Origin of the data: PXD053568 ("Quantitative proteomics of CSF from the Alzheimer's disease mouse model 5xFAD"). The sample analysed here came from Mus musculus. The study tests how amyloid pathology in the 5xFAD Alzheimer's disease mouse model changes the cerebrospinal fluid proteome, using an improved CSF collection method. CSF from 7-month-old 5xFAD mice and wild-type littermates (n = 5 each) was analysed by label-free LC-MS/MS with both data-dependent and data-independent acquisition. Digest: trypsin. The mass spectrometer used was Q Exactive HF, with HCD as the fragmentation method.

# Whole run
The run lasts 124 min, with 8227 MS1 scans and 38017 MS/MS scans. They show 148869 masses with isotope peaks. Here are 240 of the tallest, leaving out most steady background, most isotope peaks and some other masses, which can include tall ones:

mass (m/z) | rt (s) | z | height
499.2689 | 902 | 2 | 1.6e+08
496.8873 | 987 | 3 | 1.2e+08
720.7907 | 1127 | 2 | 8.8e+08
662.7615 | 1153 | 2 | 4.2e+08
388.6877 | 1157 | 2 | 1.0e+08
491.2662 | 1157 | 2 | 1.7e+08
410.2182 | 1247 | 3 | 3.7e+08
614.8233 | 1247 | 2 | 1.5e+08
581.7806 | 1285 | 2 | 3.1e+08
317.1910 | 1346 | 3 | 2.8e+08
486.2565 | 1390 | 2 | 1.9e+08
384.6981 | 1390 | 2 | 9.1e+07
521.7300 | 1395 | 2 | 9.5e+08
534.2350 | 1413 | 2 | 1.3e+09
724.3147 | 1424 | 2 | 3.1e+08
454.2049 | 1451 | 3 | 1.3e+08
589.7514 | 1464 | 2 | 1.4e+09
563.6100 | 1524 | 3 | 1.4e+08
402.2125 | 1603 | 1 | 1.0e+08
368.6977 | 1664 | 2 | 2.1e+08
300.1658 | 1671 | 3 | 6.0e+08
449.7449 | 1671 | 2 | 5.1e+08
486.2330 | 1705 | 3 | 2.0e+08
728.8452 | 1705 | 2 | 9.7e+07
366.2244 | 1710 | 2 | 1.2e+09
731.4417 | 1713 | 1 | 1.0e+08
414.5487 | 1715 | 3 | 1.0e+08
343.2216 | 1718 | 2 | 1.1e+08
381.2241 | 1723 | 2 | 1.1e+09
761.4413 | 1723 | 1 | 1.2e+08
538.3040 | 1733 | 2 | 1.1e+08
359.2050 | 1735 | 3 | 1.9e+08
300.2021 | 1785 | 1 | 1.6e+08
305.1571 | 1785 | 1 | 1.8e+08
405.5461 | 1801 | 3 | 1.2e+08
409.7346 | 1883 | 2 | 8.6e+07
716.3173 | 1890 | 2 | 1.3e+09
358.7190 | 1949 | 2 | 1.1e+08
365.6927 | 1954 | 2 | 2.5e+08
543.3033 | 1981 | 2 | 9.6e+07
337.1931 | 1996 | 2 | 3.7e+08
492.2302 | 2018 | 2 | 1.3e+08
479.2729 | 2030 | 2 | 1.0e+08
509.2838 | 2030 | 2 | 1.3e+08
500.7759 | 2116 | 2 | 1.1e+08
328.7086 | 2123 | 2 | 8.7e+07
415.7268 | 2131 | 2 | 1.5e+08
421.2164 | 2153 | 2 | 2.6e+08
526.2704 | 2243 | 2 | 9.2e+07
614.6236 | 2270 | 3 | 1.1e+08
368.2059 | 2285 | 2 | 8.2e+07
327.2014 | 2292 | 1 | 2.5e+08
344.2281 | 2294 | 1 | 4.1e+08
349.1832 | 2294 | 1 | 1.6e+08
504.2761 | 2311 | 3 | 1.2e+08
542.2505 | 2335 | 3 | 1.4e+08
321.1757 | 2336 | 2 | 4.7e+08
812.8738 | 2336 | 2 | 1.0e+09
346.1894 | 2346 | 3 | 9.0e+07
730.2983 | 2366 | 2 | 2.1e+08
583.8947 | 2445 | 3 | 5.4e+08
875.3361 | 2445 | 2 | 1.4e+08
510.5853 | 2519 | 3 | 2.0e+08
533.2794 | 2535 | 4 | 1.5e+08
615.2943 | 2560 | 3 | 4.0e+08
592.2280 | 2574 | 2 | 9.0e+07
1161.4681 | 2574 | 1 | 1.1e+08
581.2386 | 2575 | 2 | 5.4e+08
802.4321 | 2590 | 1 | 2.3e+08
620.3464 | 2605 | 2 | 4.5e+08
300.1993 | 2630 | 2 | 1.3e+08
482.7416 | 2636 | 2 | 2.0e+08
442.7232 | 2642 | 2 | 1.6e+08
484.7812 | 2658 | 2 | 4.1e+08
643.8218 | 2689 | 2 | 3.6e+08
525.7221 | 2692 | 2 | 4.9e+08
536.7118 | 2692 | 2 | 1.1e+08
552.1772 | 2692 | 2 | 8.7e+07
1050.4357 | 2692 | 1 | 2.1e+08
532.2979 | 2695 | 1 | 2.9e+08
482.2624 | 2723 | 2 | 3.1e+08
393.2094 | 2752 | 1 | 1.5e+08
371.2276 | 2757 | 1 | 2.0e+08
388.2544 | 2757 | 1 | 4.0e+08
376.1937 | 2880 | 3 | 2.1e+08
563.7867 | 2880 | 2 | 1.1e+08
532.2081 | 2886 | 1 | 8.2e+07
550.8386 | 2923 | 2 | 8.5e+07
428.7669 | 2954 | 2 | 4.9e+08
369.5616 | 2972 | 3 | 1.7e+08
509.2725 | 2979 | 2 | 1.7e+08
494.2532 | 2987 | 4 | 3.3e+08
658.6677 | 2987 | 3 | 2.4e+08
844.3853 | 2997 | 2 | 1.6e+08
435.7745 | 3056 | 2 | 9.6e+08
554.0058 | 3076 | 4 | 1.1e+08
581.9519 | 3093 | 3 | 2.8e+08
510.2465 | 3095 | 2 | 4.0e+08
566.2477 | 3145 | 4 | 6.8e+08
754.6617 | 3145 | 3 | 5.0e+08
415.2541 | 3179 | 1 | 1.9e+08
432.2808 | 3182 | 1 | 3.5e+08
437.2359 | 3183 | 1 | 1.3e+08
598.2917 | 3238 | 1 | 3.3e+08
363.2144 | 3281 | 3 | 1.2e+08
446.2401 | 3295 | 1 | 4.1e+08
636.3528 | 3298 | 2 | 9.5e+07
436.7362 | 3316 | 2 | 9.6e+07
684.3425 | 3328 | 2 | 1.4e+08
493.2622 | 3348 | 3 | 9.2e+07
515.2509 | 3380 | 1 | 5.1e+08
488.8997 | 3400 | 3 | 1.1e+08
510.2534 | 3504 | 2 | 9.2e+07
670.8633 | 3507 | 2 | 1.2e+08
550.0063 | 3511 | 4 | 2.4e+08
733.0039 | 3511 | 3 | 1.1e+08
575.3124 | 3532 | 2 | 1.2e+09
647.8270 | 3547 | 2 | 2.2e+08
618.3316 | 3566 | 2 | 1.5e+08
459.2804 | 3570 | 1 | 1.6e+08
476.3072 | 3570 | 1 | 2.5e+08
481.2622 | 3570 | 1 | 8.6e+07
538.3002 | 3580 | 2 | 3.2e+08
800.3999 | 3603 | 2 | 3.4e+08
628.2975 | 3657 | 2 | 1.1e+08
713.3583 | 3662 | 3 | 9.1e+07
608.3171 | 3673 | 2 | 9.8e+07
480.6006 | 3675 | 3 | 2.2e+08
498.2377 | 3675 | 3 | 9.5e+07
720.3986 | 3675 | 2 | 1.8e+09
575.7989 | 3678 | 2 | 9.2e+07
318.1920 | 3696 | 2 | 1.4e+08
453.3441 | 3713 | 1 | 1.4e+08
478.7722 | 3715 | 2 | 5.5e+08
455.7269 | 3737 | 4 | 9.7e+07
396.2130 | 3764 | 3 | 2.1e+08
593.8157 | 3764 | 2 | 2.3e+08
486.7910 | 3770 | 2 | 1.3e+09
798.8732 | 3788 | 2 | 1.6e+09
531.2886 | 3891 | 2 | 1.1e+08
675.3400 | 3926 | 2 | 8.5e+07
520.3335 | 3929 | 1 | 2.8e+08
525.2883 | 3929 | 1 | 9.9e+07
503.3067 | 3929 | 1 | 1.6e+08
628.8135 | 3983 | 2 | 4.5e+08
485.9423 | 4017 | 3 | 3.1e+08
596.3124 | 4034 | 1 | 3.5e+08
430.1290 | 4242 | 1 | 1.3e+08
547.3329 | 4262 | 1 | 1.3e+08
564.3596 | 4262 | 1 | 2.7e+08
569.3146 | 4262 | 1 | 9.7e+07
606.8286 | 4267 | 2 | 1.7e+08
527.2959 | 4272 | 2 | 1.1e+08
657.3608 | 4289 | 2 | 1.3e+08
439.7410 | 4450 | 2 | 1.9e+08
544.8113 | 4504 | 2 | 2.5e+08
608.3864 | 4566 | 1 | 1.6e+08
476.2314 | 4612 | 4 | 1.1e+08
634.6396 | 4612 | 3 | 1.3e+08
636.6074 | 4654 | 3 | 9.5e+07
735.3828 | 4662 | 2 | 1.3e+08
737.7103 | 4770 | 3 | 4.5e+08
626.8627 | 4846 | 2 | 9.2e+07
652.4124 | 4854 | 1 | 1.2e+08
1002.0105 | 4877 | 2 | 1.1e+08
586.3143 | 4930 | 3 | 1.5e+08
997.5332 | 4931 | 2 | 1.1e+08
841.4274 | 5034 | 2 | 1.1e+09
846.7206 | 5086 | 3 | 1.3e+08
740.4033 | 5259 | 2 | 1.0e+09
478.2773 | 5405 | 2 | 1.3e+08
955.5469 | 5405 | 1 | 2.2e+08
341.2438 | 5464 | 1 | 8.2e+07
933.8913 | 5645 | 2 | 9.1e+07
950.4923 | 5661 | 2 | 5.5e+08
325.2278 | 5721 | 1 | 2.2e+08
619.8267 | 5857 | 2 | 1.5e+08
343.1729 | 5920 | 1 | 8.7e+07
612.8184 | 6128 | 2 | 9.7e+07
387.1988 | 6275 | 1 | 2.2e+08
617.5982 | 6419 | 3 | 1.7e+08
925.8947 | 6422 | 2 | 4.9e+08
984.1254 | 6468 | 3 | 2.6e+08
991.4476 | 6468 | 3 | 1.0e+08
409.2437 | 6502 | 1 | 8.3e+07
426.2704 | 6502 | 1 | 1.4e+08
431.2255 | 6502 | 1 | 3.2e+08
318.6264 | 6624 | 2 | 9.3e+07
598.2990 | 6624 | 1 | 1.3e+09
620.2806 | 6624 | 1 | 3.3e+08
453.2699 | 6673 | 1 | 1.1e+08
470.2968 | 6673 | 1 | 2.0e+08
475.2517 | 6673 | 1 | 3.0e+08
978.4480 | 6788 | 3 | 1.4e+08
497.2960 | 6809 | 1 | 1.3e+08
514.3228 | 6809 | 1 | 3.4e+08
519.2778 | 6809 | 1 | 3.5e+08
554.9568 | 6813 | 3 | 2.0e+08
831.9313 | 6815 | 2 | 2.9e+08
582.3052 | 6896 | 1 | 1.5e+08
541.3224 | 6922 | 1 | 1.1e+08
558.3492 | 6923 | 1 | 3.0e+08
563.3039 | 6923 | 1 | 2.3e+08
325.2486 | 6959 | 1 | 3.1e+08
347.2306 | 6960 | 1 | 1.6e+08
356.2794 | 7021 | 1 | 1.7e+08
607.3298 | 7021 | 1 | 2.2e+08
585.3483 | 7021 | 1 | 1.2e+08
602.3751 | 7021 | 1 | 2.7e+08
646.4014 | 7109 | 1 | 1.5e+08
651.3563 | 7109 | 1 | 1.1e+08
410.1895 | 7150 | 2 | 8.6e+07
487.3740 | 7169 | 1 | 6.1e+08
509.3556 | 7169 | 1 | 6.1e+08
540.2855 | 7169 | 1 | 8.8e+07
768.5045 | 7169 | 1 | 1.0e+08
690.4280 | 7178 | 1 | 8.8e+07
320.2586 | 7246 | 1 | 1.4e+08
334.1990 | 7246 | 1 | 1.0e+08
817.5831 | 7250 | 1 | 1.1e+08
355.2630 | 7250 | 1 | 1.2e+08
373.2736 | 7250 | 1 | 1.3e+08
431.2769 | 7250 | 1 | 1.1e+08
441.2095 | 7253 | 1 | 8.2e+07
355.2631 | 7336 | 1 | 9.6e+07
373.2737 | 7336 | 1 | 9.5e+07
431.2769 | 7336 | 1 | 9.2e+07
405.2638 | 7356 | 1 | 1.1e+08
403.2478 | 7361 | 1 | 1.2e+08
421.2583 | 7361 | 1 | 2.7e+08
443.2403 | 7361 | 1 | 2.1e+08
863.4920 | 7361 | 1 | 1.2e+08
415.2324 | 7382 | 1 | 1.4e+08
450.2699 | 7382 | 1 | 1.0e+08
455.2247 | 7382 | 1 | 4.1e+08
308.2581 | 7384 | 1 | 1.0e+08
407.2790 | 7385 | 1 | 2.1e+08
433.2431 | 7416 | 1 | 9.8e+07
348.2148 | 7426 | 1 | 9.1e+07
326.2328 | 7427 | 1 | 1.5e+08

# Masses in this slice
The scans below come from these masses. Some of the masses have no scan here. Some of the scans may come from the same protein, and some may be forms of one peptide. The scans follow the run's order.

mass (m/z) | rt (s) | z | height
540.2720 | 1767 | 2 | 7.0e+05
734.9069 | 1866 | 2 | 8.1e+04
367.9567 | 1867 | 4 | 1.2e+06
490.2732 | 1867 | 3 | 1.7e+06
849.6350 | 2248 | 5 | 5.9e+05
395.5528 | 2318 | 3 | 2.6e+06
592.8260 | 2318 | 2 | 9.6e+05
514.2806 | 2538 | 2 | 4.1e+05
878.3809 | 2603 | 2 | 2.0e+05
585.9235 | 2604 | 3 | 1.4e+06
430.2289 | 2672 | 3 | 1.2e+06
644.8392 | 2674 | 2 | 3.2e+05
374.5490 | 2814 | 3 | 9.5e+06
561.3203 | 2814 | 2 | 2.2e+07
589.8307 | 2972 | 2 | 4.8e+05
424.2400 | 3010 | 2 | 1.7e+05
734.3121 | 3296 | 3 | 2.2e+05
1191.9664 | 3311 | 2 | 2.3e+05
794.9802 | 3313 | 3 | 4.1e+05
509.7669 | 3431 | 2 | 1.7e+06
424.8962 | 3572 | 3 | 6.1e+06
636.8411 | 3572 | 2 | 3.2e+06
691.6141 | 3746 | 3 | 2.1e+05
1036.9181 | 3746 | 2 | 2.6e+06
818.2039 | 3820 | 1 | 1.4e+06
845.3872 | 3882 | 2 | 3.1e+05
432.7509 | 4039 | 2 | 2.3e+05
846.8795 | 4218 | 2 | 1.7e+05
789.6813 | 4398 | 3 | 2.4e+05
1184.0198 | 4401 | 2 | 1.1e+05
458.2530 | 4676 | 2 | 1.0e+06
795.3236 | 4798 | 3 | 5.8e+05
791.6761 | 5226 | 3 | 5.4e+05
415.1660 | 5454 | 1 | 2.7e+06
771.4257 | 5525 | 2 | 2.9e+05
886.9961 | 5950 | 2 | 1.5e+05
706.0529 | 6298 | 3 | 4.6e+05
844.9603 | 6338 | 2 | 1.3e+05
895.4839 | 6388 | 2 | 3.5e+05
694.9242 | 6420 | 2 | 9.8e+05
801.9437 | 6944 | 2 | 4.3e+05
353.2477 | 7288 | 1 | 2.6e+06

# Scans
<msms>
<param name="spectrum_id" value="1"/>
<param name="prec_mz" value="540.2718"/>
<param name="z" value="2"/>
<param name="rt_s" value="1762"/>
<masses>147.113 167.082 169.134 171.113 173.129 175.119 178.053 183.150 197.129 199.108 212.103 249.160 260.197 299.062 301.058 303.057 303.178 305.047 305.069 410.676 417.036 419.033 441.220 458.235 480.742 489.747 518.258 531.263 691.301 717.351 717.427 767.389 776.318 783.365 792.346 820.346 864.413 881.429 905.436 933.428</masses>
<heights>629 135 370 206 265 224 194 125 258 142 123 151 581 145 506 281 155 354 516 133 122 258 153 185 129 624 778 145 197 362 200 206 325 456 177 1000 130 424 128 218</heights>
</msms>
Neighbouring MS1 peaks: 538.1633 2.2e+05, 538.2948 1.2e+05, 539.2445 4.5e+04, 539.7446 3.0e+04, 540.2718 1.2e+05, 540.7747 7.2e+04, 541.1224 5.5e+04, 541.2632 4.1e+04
Matched peaks: 147.113 = y1 | 260.197 = y2 | 767.389 = y7 | 881.429 = y8 | 441.220 = y8^2+ | 489.747 = y9^2+ | 199.108 = b2 | 820.346 = b8 | 933.428 = b9 | 864.413 = y8-NH3 | 480.742 = y9-H2O^2+ | 171.113 = a2 | 792.346 = a8 | 905.436 = a9 | 531.263 = precursor-H2O^2+
Peptide call: TPNTSPAELK and a sodium ion in place of a proton (+21.982 Da), position not fixed by the fragments (90%)
Source protein: Vitamin D-binding protein (Gc, P21614)

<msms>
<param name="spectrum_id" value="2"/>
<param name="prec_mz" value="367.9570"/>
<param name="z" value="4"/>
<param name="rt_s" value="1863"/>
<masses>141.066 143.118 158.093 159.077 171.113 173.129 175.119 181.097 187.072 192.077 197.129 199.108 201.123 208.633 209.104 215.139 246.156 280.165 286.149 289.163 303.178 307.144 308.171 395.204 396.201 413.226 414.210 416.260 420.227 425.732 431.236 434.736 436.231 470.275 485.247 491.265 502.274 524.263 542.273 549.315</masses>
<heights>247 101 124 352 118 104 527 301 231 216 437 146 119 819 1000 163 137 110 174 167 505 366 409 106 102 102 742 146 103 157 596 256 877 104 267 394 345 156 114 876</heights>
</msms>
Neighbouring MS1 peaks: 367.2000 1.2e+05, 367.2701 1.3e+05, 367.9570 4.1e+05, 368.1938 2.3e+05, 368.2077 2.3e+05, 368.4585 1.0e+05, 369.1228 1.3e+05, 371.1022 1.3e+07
Matched peaks: 175.119 = y1 | 303.178 = y2 | 431.236 = y3 | 502.274 = y4 | 209.104 = b2 | 308.171 = b3 | 395.204 = b4 | 542.273 = b5 | 434.736 = b8^2+ | 158.093 = y1-NH3 | 286.149 = y2-NH3 | 413.226 = y3-H2O | 414.210 = y3-NH3 | 485.247 = y4-NH3 | 524.263 = b5-H2O | 425.732 = b8-H2O^2+ | 143.118 = VA-CO internal | 171.113 = VA internal | 173.129 = TV-CO internal | 181.097 = PT-H2O internal | 199.108 = PT internal | 201.123 = TV internal
Peptide call: AHVSFKPTVAQQR (99%)
Source protein: Inter-alpha-trypsin inhibitor heavy chain H2 (Itih2, Q61703)

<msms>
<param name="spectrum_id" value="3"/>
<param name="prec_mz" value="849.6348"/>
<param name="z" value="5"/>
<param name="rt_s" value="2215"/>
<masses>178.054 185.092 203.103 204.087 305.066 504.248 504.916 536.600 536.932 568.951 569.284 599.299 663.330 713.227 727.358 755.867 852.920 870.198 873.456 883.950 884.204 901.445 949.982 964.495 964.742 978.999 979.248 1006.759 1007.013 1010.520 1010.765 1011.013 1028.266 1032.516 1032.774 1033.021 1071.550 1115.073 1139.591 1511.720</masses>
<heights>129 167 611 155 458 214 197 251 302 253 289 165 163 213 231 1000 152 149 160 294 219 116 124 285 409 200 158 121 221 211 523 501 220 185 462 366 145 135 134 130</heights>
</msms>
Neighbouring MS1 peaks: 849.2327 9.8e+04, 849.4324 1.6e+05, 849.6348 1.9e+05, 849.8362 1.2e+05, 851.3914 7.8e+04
Matched peaks: no assignments
Peptide call: not identified

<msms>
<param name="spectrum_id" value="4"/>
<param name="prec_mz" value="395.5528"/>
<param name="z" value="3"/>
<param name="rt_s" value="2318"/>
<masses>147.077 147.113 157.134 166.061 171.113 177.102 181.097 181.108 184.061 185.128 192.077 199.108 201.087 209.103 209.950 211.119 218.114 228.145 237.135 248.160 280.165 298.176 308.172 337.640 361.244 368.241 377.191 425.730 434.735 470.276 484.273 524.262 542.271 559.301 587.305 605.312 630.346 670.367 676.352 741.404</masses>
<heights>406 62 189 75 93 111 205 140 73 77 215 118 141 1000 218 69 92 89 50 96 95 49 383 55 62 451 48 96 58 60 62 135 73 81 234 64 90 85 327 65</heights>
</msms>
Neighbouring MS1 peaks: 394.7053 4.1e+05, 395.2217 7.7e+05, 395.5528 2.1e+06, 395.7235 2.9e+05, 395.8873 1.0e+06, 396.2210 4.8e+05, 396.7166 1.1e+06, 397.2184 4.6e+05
Relative to scan 2, the neutral mass is about 284.16 Da lighter. Recurring here: scan 2's b2, b3, b5 and b8^2+. Moved by the same mass: that scan's y3 to 147.077 (y1 here), y4 to 218.114 (y2 here).
Matched peaks: 147.077 = y1 | 218.114 = y2 | 209.103 = b2 | 308.172 = b3 | 542.271 = b5 | 670.367 = b6 | 434.735 = b8^2+ | 484.273 = b9^2+ | 201.087 = y2-NH3 | 377.191 = b4-H2O | 524.262 = b5-H2O | 425.730 = b8-H2O^2+ | 181.108 = a2 | 171.113 = VA internal | 181.097 = PT-H2O internal | 199.108 = PT internal | 237.135 = HV internal | 280.165 = PTV-H2O internal | 298.176 = PTV internal
Peptide call: AHVSFKPTVAQ (99%)
Source protein: Inter-alpha-trypsin inhibitor heavy chain H2 (Itih2, Q61703)

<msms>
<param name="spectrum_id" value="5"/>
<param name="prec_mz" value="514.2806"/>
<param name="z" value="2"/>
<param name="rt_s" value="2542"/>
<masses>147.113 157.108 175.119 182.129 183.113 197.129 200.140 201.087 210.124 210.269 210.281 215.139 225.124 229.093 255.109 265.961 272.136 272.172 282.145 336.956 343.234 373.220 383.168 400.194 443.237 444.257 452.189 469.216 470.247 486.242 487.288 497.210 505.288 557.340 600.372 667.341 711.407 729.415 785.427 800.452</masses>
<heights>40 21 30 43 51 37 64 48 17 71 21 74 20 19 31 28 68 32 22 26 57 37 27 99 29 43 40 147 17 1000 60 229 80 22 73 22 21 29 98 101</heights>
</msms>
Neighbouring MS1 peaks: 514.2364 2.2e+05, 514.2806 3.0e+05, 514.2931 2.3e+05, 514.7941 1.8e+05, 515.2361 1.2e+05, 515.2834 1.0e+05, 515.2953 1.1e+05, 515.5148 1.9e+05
Matched peaks: 175.119 = y1 | 272.172 = y2 | 373.220 = y3 | 444.257 = y4 | 557.340 = y5 | 785.427 = y8 | 157.108 = y1-H2O | 225.124 = b2-H2O | 282.145 = b3-H2O | 215.139 = a2
Peptide call: ELGGNLATPR (90%)
Source protein: Endosialin (Cd248, Q91V98)

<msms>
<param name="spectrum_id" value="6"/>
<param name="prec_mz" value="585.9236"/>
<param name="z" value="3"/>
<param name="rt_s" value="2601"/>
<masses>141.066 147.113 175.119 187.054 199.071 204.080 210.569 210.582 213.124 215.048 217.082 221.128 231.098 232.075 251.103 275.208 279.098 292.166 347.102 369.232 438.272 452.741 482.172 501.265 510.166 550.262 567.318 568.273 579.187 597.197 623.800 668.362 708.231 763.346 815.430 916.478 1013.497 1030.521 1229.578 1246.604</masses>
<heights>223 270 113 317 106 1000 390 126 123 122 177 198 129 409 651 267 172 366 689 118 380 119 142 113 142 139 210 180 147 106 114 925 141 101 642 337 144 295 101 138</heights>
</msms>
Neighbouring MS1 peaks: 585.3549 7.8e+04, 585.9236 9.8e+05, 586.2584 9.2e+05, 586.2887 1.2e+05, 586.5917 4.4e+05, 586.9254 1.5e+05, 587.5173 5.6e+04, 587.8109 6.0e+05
Matched peaks: 147.113 = y1 | 275.208 = y2 | 438.272 = y3 | 567.318 = y4 | 668.362 = y5 | 815.430 = y6 | 916.478 = y7 | 1030.521 = y8 | 1246.604 = y10 | 623.800 = y10^2+ | 232.075 = b2 | 347.102 = b3 | 510.166 = b4 | 597.197 = b5 | 1013.497 = y8-NH3 | 1229.578 = y10-NH3 | 579.187 = b5-H2O | 708.231 = b6-H2O | 204.080 = a2 | 482.172 = a4 | 199.071 = SE-H2O internal | 217.082 = SE internal | 231.098 = TE internal | 251.103 = YS internal | 279.098 = DY internal | 292.166 = YK internal
Peptide call: C(+57.02)ADYSENTFTEYKK (99%)
Source protein: Vitamin D-binding protein (Gc, P21614)

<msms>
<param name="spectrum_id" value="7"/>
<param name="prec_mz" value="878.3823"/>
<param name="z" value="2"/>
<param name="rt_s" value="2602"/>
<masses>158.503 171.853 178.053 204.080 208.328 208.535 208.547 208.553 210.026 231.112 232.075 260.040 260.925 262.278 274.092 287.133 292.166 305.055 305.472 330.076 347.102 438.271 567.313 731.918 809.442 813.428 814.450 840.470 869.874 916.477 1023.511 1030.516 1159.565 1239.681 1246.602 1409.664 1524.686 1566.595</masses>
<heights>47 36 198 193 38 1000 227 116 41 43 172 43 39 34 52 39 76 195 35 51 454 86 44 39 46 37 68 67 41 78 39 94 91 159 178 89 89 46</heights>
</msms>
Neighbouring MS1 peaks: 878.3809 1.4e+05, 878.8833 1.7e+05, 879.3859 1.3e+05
Same neutral mass as scan 6, at another charge and at about the same time. The peaks in common include that scan's b2, b3, y3, y4, y7, y8 and y10.
Matched peaks: 438.271 = y3 | 567.313 = y4 | 916.477 = y7 | 1030.516 = y8 | 1159.565 = y9 | 1246.602 = y10 | 1409.664 = y11 | 1524.686 = y12 | 232.075 = b2 | 347.102 = b3 | 204.080 = a2 | 869.874 = precursor-NH3^2+
Peptide call: C(+57.02)ADYSENTFTEYKK (99%)
Source protein: Vitamin D-binding protein (Gc, P21614)

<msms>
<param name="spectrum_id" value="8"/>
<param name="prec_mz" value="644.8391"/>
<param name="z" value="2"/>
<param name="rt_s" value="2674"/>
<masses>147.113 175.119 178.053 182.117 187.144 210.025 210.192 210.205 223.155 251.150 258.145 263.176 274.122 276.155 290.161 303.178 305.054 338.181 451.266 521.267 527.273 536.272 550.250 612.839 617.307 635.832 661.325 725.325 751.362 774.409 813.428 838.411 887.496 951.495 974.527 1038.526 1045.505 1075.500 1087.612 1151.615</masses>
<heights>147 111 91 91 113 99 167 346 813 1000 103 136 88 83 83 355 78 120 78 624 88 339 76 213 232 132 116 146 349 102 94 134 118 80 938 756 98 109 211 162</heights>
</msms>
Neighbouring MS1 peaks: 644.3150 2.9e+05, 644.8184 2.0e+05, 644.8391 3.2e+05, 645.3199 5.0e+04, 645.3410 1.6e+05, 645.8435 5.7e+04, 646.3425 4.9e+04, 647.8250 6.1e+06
Matched peaks: 175.119 = y1 | 725.325 = y6 | 838.411 = y7 | 951.495 = y8 | 1038.526 = y9 | 1151.615 = y10 | 251.150 = b2 | 338.181 = b3 | 451.266 = b4 | 661.325 = y6-CH4SO | 774.409 = y7-CH4SO | 887.496 = y8-CH4SO | 974.527 = y9-CH4SO | 1087.612 = y10-CH4SO | 223.155 = a2 | 612.839 = precursor-CH4SO^2+ | 635.832 = precursor-H2O^2+
Peptide call: HLSLLTTM(+15.99)SNR (99%)
Source protein: Vitamin D-binding protein (Gc, P21614)

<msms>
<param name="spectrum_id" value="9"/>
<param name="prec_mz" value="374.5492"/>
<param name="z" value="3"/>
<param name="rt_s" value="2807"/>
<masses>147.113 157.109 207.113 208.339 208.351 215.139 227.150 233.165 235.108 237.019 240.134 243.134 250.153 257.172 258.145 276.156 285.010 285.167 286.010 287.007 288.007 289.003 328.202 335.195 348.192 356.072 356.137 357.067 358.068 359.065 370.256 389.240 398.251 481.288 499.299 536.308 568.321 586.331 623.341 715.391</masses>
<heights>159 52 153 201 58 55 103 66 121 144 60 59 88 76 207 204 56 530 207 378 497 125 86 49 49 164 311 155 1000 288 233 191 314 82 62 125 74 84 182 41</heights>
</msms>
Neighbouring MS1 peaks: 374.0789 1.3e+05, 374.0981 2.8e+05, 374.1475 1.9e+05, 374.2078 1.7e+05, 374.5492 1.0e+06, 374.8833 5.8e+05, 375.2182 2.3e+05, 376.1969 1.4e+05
Matched peaks: 147.113 = y1 | 276.156 = y2 | 389.240 = y3 | 536.308 = y4 | 623.341 = y5 | 285.167 = b2 | 398.251 = b3 | 499.299 = b4 | 250.153 = b4^2+ | 586.331 = b5 | 258.145 = y2-H2O | 481.288 = b4-H2O | 568.321 = b5-H2O | 715.391 = b6-H2O | 257.172 = a2 | 370.256 = a3 | 348.192 = SFI internal
Peptide call: RQLTSFIEK (99%)
Source protein: Vitamin D-binding protein (Gc, P21614)

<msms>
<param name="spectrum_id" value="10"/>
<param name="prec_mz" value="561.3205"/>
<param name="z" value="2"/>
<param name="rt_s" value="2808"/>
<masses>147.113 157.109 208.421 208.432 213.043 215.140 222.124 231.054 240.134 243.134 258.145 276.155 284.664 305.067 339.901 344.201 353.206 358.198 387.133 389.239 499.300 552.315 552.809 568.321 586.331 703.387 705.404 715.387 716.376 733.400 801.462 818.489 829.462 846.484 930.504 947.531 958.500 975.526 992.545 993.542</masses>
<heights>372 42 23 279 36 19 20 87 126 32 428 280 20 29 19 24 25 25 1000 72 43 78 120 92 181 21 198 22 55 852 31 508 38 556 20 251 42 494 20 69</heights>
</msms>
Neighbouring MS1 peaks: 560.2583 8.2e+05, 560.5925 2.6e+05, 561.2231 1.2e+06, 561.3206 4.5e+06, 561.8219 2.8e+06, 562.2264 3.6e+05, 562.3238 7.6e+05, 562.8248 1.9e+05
The same neutral mass as scan 9, at another charge and at about the same time. Shared peaks include scan 9's b4, b5, y1, y2 and y3.
Matched peaks: 147.113 = y1 | 276.155 = y2 | 389.239 = y3 | 499.300 = b4 | 586.331 = b5 | 733.400 = b6 | 846.484 = b7 | 975.526 = b8 | 258.145 = y2-H2O | 568.321 = b5-H2O | 284.664 = b5-H2O^2+ | 715.387 = b6-H2O | 716.376 = b6-NH3 | 358.198 = b6-H2O^2+ | 829.462 = b7-NH3 | 958.500 = b8-NH3 | 705.404 = a6 | 818.489 = a7 | 947.531 = a8 | 552.315 = precursor-H2O^2+ | 552.809 = precursor-NH3^2+ | 215.140 = LT internal | 243.134 = IE internal
Peptide call: RQLTSFIEK (99%)
Source protein: Vitamin D-binding protein (Gc, P21614)

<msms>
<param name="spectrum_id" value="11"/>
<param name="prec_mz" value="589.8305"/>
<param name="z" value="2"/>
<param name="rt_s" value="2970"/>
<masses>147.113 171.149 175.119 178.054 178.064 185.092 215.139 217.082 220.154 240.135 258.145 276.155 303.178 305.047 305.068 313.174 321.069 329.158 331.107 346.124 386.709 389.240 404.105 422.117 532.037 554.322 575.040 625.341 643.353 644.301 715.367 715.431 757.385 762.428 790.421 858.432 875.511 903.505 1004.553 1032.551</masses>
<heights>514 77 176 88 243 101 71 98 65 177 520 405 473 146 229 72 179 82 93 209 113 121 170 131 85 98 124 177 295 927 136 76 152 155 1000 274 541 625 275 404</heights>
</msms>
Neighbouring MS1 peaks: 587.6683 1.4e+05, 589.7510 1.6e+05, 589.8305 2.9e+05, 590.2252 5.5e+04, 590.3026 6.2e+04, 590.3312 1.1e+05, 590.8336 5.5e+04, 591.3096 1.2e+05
Relative to scan 10, the neutral mass is about 57.02 Da heavier. Shared peaks include that scan's y1, y2 and y3. Shifted by that mass: that scan's b5 to 643.353, b6 to 790.421, b7 to 903.505, b8 to 1032.551.
Matched peaks: 147.113 = y1 | 276.155 = y2 | 389.240 = y3 | 643.353 = b5 | 790.421 = b6 | 903.505 = b7 | 1032.551 = b8 | 258.145 = y2-H2O | 625.341 = b5-H2O | 313.174 = b5-H2O^2+ | 386.709 = b6-H2O^2+ | 762.428 = a6 | 875.511 = a7 | 1004.553 = a8 | 215.139 = LT internal
Peptide call: (+57.02)-RQLTSFIEK (55%)
Source protein: Vitamin D-binding protein (Gc, P21614), if the peptide is right

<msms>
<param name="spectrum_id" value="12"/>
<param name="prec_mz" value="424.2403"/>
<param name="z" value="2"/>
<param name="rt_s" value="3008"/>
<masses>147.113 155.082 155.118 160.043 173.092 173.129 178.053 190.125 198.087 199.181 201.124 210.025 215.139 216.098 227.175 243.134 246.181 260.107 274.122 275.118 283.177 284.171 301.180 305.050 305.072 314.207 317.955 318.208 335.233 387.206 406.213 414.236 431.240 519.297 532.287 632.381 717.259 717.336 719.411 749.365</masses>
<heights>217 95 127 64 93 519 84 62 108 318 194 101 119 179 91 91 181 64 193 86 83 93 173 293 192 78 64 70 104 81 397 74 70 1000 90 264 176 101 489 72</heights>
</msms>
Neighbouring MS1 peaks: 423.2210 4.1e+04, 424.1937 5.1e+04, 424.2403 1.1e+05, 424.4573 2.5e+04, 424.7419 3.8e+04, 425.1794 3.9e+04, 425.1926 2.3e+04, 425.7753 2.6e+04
Matched peaks: 147.113 = y1 | 246.181 = y2 | 406.213 = y3 | 519.297 = y4 | 632.381 = y5 | 719.411 = y6 | 216.098 = b3 | 198.087 = b3-H2O | 173.129 = SL-CO internal | 199.181 = LL-CO internal | 201.124 = SL internal | 227.175 = LL internal | 260.107 = C(+57.02)V internal | 274.122 = LC(+57.02) internal | 314.207 = SLL internal | 387.206 = LLC(+57.02) internal
Peptide call: GASLLC(+57.02)VK (99%)
Source protein: Endosialin (Cd248, Q91V98)

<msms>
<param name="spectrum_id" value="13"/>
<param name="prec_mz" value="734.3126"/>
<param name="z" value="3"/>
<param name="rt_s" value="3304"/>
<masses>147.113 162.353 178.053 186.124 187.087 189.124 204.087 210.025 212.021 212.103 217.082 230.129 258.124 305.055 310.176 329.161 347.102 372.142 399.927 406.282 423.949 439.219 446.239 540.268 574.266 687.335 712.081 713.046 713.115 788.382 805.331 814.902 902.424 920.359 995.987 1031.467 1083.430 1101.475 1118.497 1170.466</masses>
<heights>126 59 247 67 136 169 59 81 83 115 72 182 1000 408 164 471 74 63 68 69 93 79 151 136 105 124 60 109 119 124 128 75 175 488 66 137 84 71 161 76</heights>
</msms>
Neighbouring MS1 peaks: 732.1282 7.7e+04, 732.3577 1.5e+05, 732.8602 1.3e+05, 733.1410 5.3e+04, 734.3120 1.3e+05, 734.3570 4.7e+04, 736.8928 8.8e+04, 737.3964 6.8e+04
Matched peaks: 147.113 = y1 | 310.176 = y2 | 439.219 = y3 | 540.268 = y4 | 687.335 = y5 | 788.382 = y6 | 902.424 = y7 | 1031.467 = y8 | 1118.497 = y9 | 186.124 = b2 | 574.266 = b5 | 805.331 = b7 | 920.359 = b8 | 1083.430 = b9 | 1101.475 = y9-NH3 | 347.102 = C(+57.02)AD internal
Peptide call: KGQEMC(+57.02)ADYSENTFTEYK (99%)
Source protein: Vitamin D-binding protein (Gc, P21614)

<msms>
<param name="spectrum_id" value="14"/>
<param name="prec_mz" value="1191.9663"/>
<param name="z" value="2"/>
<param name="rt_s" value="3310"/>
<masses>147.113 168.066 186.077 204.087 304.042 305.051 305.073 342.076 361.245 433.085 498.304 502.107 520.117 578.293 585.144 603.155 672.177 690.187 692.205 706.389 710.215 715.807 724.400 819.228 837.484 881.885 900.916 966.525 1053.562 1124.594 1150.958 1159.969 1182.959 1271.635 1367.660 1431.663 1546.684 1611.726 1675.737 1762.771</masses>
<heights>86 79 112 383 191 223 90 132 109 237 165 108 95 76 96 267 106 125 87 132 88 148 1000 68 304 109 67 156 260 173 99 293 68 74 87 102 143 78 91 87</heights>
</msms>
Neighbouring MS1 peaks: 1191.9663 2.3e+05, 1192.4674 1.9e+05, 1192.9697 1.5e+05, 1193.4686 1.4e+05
Matched peaks: 147.113 = y1 | 361.245 = y3 | 498.304 = y4 | 724.400 = y6 | 837.484 = y7 | 966.525 = y8 | 1053.562 = y9 | 1124.594 = y10 | 1271.635 = y11 | 1431.663 = y12 | 1546.684 = y13 | 1675.737 = y14 | 1762.771 = y15 | 881.885 = y15^2+ | 304.042 = b2 | 433.085 = b3 | 520.117 = b4 | 706.389 = y6-H2O | 1367.660 = y12-CH4SO | 1611.726 = y14-CH4SO | 502.107 = b4-H2O | 603.155 = b5-H2O | 690.187 = b6-H2O | 819.228 = b7-H2O | 1159.969 = precursor-CH4SO^2+ | 1182.959 = precursor-H2O^2+ | 578.293 = PEHTI internal
Peptide call: C(+39.99)C(+57.02)ESTSEDC(+57.02)M(+15.99)ASELPEHTIK (90%)
Source protein: Vitamin D-binding protein (Gc, P21614)

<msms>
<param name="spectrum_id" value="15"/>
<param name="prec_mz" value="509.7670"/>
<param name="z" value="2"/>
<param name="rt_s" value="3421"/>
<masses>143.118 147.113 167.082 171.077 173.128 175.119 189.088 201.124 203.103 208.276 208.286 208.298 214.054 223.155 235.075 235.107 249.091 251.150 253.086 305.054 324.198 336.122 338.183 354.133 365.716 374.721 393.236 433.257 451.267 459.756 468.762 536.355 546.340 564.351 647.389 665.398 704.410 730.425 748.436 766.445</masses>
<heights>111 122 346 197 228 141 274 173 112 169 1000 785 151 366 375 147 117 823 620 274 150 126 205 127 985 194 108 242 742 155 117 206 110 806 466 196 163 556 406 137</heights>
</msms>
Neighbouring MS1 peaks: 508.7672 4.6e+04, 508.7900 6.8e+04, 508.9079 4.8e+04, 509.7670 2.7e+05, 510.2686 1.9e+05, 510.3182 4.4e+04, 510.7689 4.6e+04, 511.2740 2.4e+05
Compared with scan 8, this peptide measures about 270.14 Da lighter. Recurring here: that scan's b2, b3 and b4.
Matched peaks: 253.086 = y2 | 354.133 = y3 | 251.150 = b2 | 338.183 = b3 | 451.267 = b4 | 564.351 = b5 | 665.398 = b6 | 766.445 = b7 | 189.088 = y2-CH4SO | 235.075 = y2-H2O | 336.122 = y3-H2O | 433.257 = b4-H2O | 546.340 = b5-H2O | 647.389 = b6-H2O | 324.198 = b6-H2O^2+ | 748.436 = b7-H2O | 374.721 = b7-H2O^2+ | 223.155 = a2 | 536.355 = a5 | 173.128 = LS-CO internal | 201.124 = LS internal | 203.103 = TT internal | 249.091 = TM(+15.99) internal
Peptide call: HLSLLTTM(+15.99)S (99%)
Source protein: Vitamin D-binding protein (Gc, P21614)

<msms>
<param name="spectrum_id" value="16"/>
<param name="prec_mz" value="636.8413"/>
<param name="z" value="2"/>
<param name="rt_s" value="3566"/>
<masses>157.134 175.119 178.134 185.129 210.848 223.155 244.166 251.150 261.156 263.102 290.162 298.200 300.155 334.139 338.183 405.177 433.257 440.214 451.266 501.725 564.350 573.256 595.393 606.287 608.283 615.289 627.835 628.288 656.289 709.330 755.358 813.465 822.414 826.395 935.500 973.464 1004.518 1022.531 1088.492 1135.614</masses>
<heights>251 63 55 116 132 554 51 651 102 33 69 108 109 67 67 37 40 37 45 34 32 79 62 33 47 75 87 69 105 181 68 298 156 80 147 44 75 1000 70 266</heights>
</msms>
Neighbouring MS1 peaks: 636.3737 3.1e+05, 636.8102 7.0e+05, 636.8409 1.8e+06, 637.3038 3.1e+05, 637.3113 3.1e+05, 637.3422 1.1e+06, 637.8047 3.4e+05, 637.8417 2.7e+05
Against scan 8, this peptide measures about 16.00 Da lighter. Recurring here: that scan's b2, b3, b4 and y1. Shifted by that mass: scan 8's y6 to 709.330, y7 to 822.414, y8 to 935.500, y9 to 1022.531, y10 to 1135.614.
Matched peaks: 175.119 = y1 | 608.283 = y5 | 709.330 = y6 | 822.414 = y7 | 935.500 = y8 | 1022.531 = y9 | 1135.614 = y10 | 251.150 = b2 | 338.183 = b3 | 451.266 = b4 | 564.350 = b5 | 1004.518 = y9-H2O | 433.257 = b4-H2O | 223.155 = a2 | 627.835 = precursor-H2O^2+
Peptide call: HLSLLTTMSNR (99%)
Source protein: Vitamin D-binding protein (Gc, P21614)

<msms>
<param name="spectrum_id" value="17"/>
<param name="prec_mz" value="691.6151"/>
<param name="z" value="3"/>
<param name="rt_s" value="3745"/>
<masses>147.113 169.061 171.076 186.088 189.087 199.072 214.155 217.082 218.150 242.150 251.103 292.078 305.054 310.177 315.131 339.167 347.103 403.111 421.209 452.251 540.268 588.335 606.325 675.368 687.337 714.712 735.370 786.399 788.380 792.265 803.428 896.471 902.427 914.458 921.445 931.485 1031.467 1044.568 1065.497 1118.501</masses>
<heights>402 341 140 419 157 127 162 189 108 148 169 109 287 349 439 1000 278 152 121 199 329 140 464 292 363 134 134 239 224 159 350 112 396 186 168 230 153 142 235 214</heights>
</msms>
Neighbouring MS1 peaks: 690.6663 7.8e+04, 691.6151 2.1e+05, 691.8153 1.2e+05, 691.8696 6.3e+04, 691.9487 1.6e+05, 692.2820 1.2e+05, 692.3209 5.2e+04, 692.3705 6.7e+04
Compared with scan 13, this peptide measures about 128.09 Da lighter. Shared peaks include that scan's y1, y2, y4, y5, y6, y7, y8 and y9. Moved by the same mass: that scan's b8 to 792.265 (b7 here).
Matched peaks: 147.113 = y1 | 310.177 = y2 | 540.268 = y4 | 687.337 = y5 | 788.380 = y6 | 902.427 = y7 | 1031.467 = y8 | 1118.501 = y9 | 186.088 = b2 | 315.131 = b3 | 792.265 = b7 | 421.209 = y3-H2O | 169.061 = b2-NH3 | 347.103 = C(+57.02)AD internal
Peptide call: GQEMC(+57.02)ADYSENTFTEYK (99%)
Source protein: Vitamin D-binding protein (Gc, P21614)
Likely also present: TSEGSWEPFASGK, charge 2, m/z 691.82; its peaks: 189.087 = b2 | 606.325 = y6 | 735.370 = y7 | 921.445 = y8 | 1065.497 = y10

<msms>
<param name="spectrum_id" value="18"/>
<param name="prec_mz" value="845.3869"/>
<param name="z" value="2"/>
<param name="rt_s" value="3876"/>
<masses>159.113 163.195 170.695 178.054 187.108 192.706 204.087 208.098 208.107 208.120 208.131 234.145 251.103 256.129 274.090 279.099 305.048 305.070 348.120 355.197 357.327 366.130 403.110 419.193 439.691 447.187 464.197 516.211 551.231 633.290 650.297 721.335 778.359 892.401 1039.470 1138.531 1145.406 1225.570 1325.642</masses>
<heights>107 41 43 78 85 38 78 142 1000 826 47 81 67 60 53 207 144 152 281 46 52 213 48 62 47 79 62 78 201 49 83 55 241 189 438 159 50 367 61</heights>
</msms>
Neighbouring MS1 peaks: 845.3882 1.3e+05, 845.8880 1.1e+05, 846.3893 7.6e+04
Matched peaks: 234.145 = y2 | 464.197 = y4 | 551.231 = y5 | 650.297 = y6 | 721.335 = y7 | 778.359 = y8 | 892.401 = y9 | 1039.470 = y10 | 1138.531 = y11 | 1225.570 = y12 | 279.099 = b2 | 366.130 = b3 | 348.120 = b3-H2O | 447.187 = b4-H2O | 633.290 = b6-H2O | 251.103 = a2 | 159.113 = SV-CO internal | 187.108 = SV internal
Peptide call: YDSVSVFNGAVSDDSK (99%)
Source protein: Procollagen C-endopeptidase enhancer 1 (Pcolce, Q61398)

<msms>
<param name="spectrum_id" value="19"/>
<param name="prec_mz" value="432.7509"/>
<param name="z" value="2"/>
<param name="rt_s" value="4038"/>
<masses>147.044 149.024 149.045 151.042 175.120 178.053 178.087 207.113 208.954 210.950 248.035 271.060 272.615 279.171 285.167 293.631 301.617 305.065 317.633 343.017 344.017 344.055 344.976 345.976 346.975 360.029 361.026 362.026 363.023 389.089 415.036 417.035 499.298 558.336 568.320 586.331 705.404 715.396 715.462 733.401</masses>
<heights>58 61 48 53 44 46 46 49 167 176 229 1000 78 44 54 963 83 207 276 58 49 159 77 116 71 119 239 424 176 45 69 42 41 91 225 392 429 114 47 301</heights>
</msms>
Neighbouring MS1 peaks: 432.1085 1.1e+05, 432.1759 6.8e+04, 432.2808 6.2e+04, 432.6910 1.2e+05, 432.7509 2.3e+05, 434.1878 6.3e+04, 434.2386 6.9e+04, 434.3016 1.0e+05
Against scan 9, this peptide measures about 257.14 Da lighter. Shared peaks include scan 9's b2, b4 and b5. Shifted by that mass: scan 9's y4 to 279.171 (y2 here).
Matched peaks: 279.171 = y2 | 285.167 = b2 | 499.298 = b4 | 586.331 = b5 | 733.401 = b6 | 568.320 = b5-H2O | 715.396 = b6-H2O | 558.336 = a5 | 705.404 = a6
Peptide call: RQLTSFI (95%)
Source protein: Vitamin D-binding protein (Gc, P21614)

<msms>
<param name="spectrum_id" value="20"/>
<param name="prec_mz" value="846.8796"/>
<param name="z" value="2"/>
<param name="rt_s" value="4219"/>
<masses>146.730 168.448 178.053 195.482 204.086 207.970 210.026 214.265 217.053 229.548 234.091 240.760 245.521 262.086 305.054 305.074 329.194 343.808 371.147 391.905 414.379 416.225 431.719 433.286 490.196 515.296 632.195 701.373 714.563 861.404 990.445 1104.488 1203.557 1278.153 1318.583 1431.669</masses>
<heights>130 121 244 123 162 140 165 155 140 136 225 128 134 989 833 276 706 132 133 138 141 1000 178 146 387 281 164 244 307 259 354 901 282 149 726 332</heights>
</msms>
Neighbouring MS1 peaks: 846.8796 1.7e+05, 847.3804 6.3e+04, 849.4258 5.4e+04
Matched peaks: 329.194 = y3 | 416.225 = y4 | 515.296 = y5 | 701.373 = y6 | 861.404 = y7 | 990.445 = y8 | 1104.488 = y9 | 1203.557 = y10 | 1318.583 = y11 | 1431.669 = y12 | 262.086 = b2 | 490.196 = b4 | 234.091 = a2
Peptide call: TC(+57.02)IDVNEC(+57.02)WVSPGR (99%)
Source protein: Fibulin-2 (Fbln2, P37889)

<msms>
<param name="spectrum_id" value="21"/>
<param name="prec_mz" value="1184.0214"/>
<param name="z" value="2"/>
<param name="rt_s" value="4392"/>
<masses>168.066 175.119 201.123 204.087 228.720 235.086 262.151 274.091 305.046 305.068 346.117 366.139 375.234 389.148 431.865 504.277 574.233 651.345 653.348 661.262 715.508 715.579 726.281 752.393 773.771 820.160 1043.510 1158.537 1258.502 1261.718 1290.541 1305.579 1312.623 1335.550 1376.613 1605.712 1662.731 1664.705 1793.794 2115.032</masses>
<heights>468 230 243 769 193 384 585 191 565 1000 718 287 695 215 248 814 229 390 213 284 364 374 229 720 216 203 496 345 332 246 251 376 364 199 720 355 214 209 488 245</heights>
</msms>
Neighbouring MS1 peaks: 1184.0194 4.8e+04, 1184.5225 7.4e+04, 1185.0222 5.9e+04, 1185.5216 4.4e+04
Matched peaks: 175.119 = y1 | 262.151 = y2 | 375.234 = y3 | 504.277 = y4 | 651.345 = y5 | 752.393 = y6 | 1043.510 = y8 | 1158.537 = y9 | 1305.579 = y10 | 1376.613 = y11 | 1605.712 = y13 | 1793.794 = y15 | 389.148 = b3 | 574.233 = b5 | 661.262 = b6 | 1312.623 = y11-CH4SO | 201.123 = a2 | 346.117 = C(+57.02)GQ internal
Peptide call: DLC(+57.02)GQSTTQAM(+15.99)DQYTFELSR (99%)
Source protein: Vitamin D-binding protein (Gc, P21614)

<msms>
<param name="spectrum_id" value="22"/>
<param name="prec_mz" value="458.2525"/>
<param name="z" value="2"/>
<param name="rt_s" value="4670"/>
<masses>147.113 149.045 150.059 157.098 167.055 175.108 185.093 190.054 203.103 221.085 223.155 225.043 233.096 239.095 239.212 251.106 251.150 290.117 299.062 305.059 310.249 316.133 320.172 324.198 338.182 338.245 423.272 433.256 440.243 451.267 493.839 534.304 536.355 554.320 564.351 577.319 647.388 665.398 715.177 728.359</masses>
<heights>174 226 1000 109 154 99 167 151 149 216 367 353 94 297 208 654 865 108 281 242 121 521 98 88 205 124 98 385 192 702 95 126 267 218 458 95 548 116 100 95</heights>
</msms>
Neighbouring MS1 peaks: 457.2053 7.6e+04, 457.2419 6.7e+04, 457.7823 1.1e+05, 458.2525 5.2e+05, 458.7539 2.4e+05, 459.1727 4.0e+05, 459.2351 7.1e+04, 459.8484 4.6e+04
Relative to scan 16, the neutral mass is about 357.18 Da lighter. The peaks in common include scan 16's b2, b3, b4 and b5. Moved by the same mass: that scan's y5 to 251.106 (y2 here).
Matched peaks: 150.059 = y1 | 251.106 = y2 | 251.150 = b2 | 338.182 = b3 | 451.267 = b4 | 564.351 = b5 | 665.398 = b6 | 233.096 = y2-H2O | 320.172 = b3-H2O | 433.256 = b4-H2O | 647.388 = b6-H2O | 324.198 = b6-H2O^2+ | 223.155 = a2 | 423.272 = a4 | 536.355 = a5 | 175.108 = TT-CO internal | 185.093 = TT-H2O internal | 203.103 = TT internal
Peptide call: HLSLLTTM (99%)
Source protein: Vitamin D-binding protein (Gc, P21614)

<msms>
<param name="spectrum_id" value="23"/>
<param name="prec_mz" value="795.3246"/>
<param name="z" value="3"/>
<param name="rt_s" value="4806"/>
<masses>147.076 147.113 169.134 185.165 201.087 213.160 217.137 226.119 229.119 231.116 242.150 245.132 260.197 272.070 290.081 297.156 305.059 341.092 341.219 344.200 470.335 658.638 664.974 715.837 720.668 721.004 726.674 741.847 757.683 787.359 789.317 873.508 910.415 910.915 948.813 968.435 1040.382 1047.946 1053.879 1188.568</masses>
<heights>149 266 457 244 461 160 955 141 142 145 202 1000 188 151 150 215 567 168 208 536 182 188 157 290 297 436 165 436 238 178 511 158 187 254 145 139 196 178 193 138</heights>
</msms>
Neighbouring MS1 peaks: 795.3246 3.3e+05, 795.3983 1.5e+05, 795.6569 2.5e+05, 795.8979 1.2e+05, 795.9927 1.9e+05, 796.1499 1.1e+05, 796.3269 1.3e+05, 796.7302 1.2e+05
Matched peaks: 147.113 = y1 | 260.197 = y2 | 470.335 = y4 | 873.508 = y8 | 910.415 = y16^2+ | 1047.946 = y18^2+ | 290.081 = b2 | 272.070 = b2-H2O | 789.317 = precursor-H2O^3+ | 910.915 = y16^2+ isotope
Peptide call: EC(+57.02)C(+57.02)DTQDSVAC(+57.02)FSTQSPLLK plus a calcium ion in place of two protons (+37.947 Da), site not determined (40%)
Source protein: Vitamin D-binding protein (Gc, P21614), if the peptide is right

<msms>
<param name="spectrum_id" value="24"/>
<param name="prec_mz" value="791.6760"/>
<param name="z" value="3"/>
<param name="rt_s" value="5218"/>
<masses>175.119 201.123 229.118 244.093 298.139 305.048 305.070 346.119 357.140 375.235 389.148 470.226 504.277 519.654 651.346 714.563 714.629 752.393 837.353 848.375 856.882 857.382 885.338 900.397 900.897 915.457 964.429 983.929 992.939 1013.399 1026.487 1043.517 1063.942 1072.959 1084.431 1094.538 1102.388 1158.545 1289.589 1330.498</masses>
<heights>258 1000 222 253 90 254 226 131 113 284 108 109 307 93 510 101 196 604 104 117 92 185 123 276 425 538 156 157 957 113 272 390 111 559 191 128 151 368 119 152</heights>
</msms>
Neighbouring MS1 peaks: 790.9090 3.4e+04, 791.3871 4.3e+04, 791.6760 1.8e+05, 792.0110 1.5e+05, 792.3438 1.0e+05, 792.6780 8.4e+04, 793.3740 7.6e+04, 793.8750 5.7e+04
Matched peaks: no assignments
Peptide call: not identified

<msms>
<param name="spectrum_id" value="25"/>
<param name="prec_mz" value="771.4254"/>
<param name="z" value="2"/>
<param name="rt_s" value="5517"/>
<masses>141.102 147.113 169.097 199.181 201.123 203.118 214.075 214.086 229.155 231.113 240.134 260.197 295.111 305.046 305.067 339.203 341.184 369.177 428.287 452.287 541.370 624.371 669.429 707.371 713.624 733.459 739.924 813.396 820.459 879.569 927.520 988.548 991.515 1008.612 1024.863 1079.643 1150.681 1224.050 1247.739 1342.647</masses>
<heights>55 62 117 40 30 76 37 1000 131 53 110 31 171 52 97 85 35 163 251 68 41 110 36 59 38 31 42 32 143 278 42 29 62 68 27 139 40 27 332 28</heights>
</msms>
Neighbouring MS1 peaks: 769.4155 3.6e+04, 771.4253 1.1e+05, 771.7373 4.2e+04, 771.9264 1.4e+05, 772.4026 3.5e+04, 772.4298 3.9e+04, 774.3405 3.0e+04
Matched peaks: 147.113 = y1 | 260.197 = y2 | 428.287 = y4 | 541.370 = y5 | 669.429 = y6 | 879.569 = y8 | 1008.612 = y9 | 1079.643 = y10 | 1150.681 = y11 | 1247.739 = y12 | 624.371 = y12^2+ | 295.111 = b2 | 231.113 = b2-CH4SO | 240.134 = PAA internal | 339.203 = PLQ internal | 369.177 = PAAE internal | 452.287 = PLQL internal
Peptide call: FM(+15.99)PAAEPLQLPAIK (99%)
Source protein: Vitamin D-binding protein (Gc, P21614)

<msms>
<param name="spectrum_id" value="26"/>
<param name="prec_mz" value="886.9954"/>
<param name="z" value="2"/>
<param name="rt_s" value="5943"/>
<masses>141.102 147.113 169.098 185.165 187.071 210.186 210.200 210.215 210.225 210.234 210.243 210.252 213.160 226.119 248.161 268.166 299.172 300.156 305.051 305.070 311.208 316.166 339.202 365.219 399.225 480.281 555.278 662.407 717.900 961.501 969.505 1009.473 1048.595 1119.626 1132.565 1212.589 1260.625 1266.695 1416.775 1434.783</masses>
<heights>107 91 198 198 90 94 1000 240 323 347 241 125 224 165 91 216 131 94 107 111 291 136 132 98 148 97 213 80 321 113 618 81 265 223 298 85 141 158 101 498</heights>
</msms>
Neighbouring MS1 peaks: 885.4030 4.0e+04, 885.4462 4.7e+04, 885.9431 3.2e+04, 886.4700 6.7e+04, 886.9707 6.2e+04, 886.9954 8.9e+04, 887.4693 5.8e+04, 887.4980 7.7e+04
Matched peaks: 147.113 = y1 | 248.161 = y2 | 662.407 = y6 | 1048.595 = y10 | 1119.626 = y11 | 1266.695 = y12 | 1434.783 = y14 | 717.900 = y14^2+ | 268.166 = b3 | 339.202 = b4 | 1416.775 = y14-H2O | 311.208 = a4 | 226.119 = GPA internal | 316.166 = PAF internal
Peptide call: IGPAPAFAGDTISLTITK (90%)
Source protein: Fibulin-2 (Fbln2, P37889)

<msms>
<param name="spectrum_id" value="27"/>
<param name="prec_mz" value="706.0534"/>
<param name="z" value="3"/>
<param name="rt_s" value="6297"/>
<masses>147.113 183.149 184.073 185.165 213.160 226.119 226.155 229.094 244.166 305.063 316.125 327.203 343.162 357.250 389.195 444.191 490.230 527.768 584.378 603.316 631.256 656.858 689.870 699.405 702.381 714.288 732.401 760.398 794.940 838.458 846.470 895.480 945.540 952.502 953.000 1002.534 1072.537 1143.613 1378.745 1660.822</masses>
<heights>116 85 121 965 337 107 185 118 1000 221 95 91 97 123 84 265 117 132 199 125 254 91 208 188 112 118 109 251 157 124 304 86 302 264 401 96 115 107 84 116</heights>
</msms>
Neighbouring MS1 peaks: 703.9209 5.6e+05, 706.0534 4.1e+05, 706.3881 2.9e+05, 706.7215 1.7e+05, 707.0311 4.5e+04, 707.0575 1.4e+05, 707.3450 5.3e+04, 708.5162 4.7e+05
Matched peaks: no assignments
Peptide call: not identified

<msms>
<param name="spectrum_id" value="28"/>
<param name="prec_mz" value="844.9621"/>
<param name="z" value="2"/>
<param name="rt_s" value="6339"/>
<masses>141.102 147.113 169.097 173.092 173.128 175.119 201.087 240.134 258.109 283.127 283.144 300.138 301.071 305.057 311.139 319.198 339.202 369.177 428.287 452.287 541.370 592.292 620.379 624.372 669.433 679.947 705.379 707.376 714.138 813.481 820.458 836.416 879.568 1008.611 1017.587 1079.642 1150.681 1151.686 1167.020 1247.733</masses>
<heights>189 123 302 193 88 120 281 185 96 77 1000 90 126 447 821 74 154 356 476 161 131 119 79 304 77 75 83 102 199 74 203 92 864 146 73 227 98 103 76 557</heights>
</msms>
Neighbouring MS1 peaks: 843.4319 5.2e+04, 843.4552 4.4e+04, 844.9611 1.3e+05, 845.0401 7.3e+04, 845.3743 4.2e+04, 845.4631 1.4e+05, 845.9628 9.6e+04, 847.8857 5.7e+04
Compared with scan 25, the neutral mass is about 147.07 Da heavier. The peaks in common include that scan's y5, y6, y8, y9, y10, y11, y12 and y12^2+.
Matched peaks: 147.113 = y1 | 428.287 = y4 | 541.370 = y5 | 669.433 = y6 | 879.568 = y8 | 1008.611 = y9 | 1079.642 = y10 | 1150.681 = y11 | 1247.733 = y12 | 624.372 = y12^2+ | 311.139 = b2 | 283.144 = a2 | 141.102 = PA-CO internal | 169.097 = PA internal | 173.092 = AE-CO internal | 201.087 = AE internal | 240.134 = PAA internal | 300.138 = MPA internal | 339.202 = PLQ internal | 369.177 = PAAE internal | 452.287 = PLQL internal | 620.379 = PLQLPA internal | 1151.686 = y11 isotope
Peptide call: YFMPAAEPLQLPAIK (99%)
Source protein: Vitamin D-binding protein (Gc, P21614)

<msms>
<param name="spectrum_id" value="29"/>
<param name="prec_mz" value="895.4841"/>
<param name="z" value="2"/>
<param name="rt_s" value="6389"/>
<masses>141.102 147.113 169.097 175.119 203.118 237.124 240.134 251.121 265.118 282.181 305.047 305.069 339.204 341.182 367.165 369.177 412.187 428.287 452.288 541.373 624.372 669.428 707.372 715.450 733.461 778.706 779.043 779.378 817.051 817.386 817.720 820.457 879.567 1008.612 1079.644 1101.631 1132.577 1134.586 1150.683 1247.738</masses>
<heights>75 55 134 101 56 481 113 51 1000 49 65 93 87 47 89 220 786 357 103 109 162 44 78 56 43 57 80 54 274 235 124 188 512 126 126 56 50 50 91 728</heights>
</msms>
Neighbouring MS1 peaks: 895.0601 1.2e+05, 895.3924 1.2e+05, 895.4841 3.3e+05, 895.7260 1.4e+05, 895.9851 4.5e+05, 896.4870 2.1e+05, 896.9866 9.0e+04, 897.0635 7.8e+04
Against scan 28, this peptide measures about 101.04 Da heavier. The peaks in common include that scan's y5, y6, y8, y9, y10, y11, y12 and y12^2+. Moved by the same mass: scan 28's b2 to 412.187 (b3 here).
Matched peaks: 147.113 = y1 | 428.287 = y4 | 541.373 = y5 | 669.428 = y6 | 879.567 = y8 | 1008.612 = y9 | 1079.644 = y10 | 1150.683 = y11 | 1247.738 = y12 | 624.372 = y12^2+ | 265.118 = b2 | 412.187 = b3 | 237.124 = a2 | 141.102 = PA-CO internal | 169.097 = PA internal | 240.134 = PAA internal | 282.181 = LPA internal | 339.204 = PLQ internal | 369.177 = PAAE internal | 452.288 = PLQL internal
Peptide call: TYFMPAAEPLQLPAIK (99%)
Source protein: Vitamin D-binding protein (Gc, P21614)

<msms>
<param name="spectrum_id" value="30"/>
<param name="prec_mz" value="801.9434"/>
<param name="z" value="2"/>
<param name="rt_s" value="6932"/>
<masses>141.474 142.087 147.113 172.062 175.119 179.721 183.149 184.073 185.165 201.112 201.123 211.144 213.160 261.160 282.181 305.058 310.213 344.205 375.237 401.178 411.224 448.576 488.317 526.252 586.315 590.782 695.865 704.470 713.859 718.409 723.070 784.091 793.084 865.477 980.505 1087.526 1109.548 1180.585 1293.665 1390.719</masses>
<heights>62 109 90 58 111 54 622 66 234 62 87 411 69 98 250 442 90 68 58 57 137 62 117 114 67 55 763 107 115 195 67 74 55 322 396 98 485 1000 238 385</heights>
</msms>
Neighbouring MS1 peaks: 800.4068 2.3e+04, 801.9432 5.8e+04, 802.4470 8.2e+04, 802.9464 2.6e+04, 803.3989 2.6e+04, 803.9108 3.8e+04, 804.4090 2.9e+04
Matched peaks: 175.119 = y1 | 375.237 = y3 | 488.317 = y4 | 718.409 = y6 | 865.477 = y7 | 980.505 = y8 | 1109.548 = y9 | 1180.585 = y10 | 1293.665 = y11 | 1390.719 = y12 | 695.865 = y12^2+ | 213.160 = b2 | 310.213 = b3 | 185.165 = a2 | 183.149 = LP-CO internal | 201.123 = LS internal | 211.144 = LP internal | 282.181 = PLA internal | 411.224 = PLAE internal | 526.252 = PLAED internal
Peptide call: VLPLAEDFTEILSR (99%)
Source protein: Vitamin D-binding protein (Gc, P21614)

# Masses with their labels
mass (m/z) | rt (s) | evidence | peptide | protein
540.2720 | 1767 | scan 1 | TPNTSPAELK plus a sodium ion in place of a proton (+21.982 Da), site not determined | Gc
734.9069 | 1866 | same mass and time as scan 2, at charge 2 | AHVSFKPTVAQQR | Itih2
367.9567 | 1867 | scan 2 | AHVSFKPTVAQQR | Itih2
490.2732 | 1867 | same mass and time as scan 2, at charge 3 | AHVSFKPTVAQQR | Itih2
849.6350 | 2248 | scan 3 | unassigned | -
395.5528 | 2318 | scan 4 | AHVSFKPTVAQ | Itih2
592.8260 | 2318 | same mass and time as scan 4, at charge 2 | AHVSFKPTVAQ | Itih2
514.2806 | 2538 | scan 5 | ELGGNLATPR | Cd248
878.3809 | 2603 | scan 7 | C(+57.02)ADYSENTFTEYKK | Gc
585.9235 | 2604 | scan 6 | C(+57.02)ADYSENTFTEYKK | Gc
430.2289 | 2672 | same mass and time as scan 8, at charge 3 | HLSLLTTM(+15.99)SNR | Gc
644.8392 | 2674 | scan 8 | HLSLLTTM(+15.99)SNR | Gc
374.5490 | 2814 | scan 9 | RQLTSFIEK | Gc
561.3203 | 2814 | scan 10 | RQLTSFIEK | Gc
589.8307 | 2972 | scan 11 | (+57.02)-RQLTSFIEK (uncertain) | Gc, if the peptide is right
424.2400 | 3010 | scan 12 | GASLLC(+57.02)VK | Cd248
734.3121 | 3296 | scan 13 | KGQEMC(+57.02)ADYSENTFTEYK | Gc
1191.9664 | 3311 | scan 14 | C(+39.99)C(+57.02)ESTSEDC(+57.02)M(+15.99)ASELPEHTIK | Gc
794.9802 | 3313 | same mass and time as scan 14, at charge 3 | C(+39.99)C(+57.02)ESTSEDC(+57.02)M(+15.99)ASELPEHTIK | Gc
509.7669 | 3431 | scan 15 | HLSLLTTM(+15.99)S | Gc
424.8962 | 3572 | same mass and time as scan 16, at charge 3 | HLSLLTTMSNR | Gc
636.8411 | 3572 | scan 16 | HLSLLTTMSNR | Gc
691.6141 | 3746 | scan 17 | GQEMC(+57.02)ADYSENTFTEYK | Gc
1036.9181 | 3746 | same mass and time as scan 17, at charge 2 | GQEMC(+57.02)ADYSENTFTEYK | Gc
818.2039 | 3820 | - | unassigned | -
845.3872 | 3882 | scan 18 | YDSVSVFNGAVSDDSK | Pcolce
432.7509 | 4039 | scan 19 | RQLTSFI | Gc
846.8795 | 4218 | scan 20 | TC(+57.02)IDVNEC(+57.02)WVSPGR | Fbln2
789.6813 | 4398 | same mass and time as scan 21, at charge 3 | DLC(+57.02)GQSTTQAM(+15.99)DQYTFELSR | Gc
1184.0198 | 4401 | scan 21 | DLC(+57.02)GQSTTQAM(+15.99)DQYTFELSR | Gc
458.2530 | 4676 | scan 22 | HLSLLTTM | Gc
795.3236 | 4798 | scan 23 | EC(+57.02)C(+57.02)DTQDSVAC(+57.02)FSTQSPLLK plus a calcium ion in place of two protons (+37.947 Da), site not determined (only a guess) | Gc, if the peptide is right
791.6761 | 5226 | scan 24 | unassigned | -
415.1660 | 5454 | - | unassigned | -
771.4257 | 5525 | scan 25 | FM(+15.99)PAAEPLQLPAIK | Gc
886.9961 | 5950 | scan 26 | IGPAPAFAGDTISLTITK | Fbln2
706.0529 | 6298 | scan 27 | unassigned | -
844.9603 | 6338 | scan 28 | YFMPAAEPLQLPAIK | Gc
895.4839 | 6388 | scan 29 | TYFMPAAEPLQLPAIK | Gc
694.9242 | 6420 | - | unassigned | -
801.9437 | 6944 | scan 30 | VLPLAEDFTEILSR | Gc
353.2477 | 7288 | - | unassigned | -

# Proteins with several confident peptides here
- Scans 1, 6, 7, 8, 9, 10, 13, 14, 15, 16, 17, 19, 21, 22, 25, 28, 29 and 30: 15 peptides of Vitamin D-binding protein (Gc, P21614). These scans cover residues 208-218, 251-284, 312-327, 333-352, 394-420 and 430-439 of its 476 residues. Scans 11 and 23 may belong here too.
- Scans 2 and 4: 2 peptides of Inter-alpha-trypsin inhibitor heavy chain H2 (Itih2, Q61703). These scans cover residues 247-259 of its 946 residues.
- Scans 5 and 12: 2 peptides of Endosialin (Cd248, Q91V98). These scans cover residues 53-62 and 208-215 of its 765 residues.
- Scans 20 and 26: 2 peptides of Fibulin-2 (Fbln2, P37889). These scans cover residues 935-948 and 1143-1160 of its 1221 residues.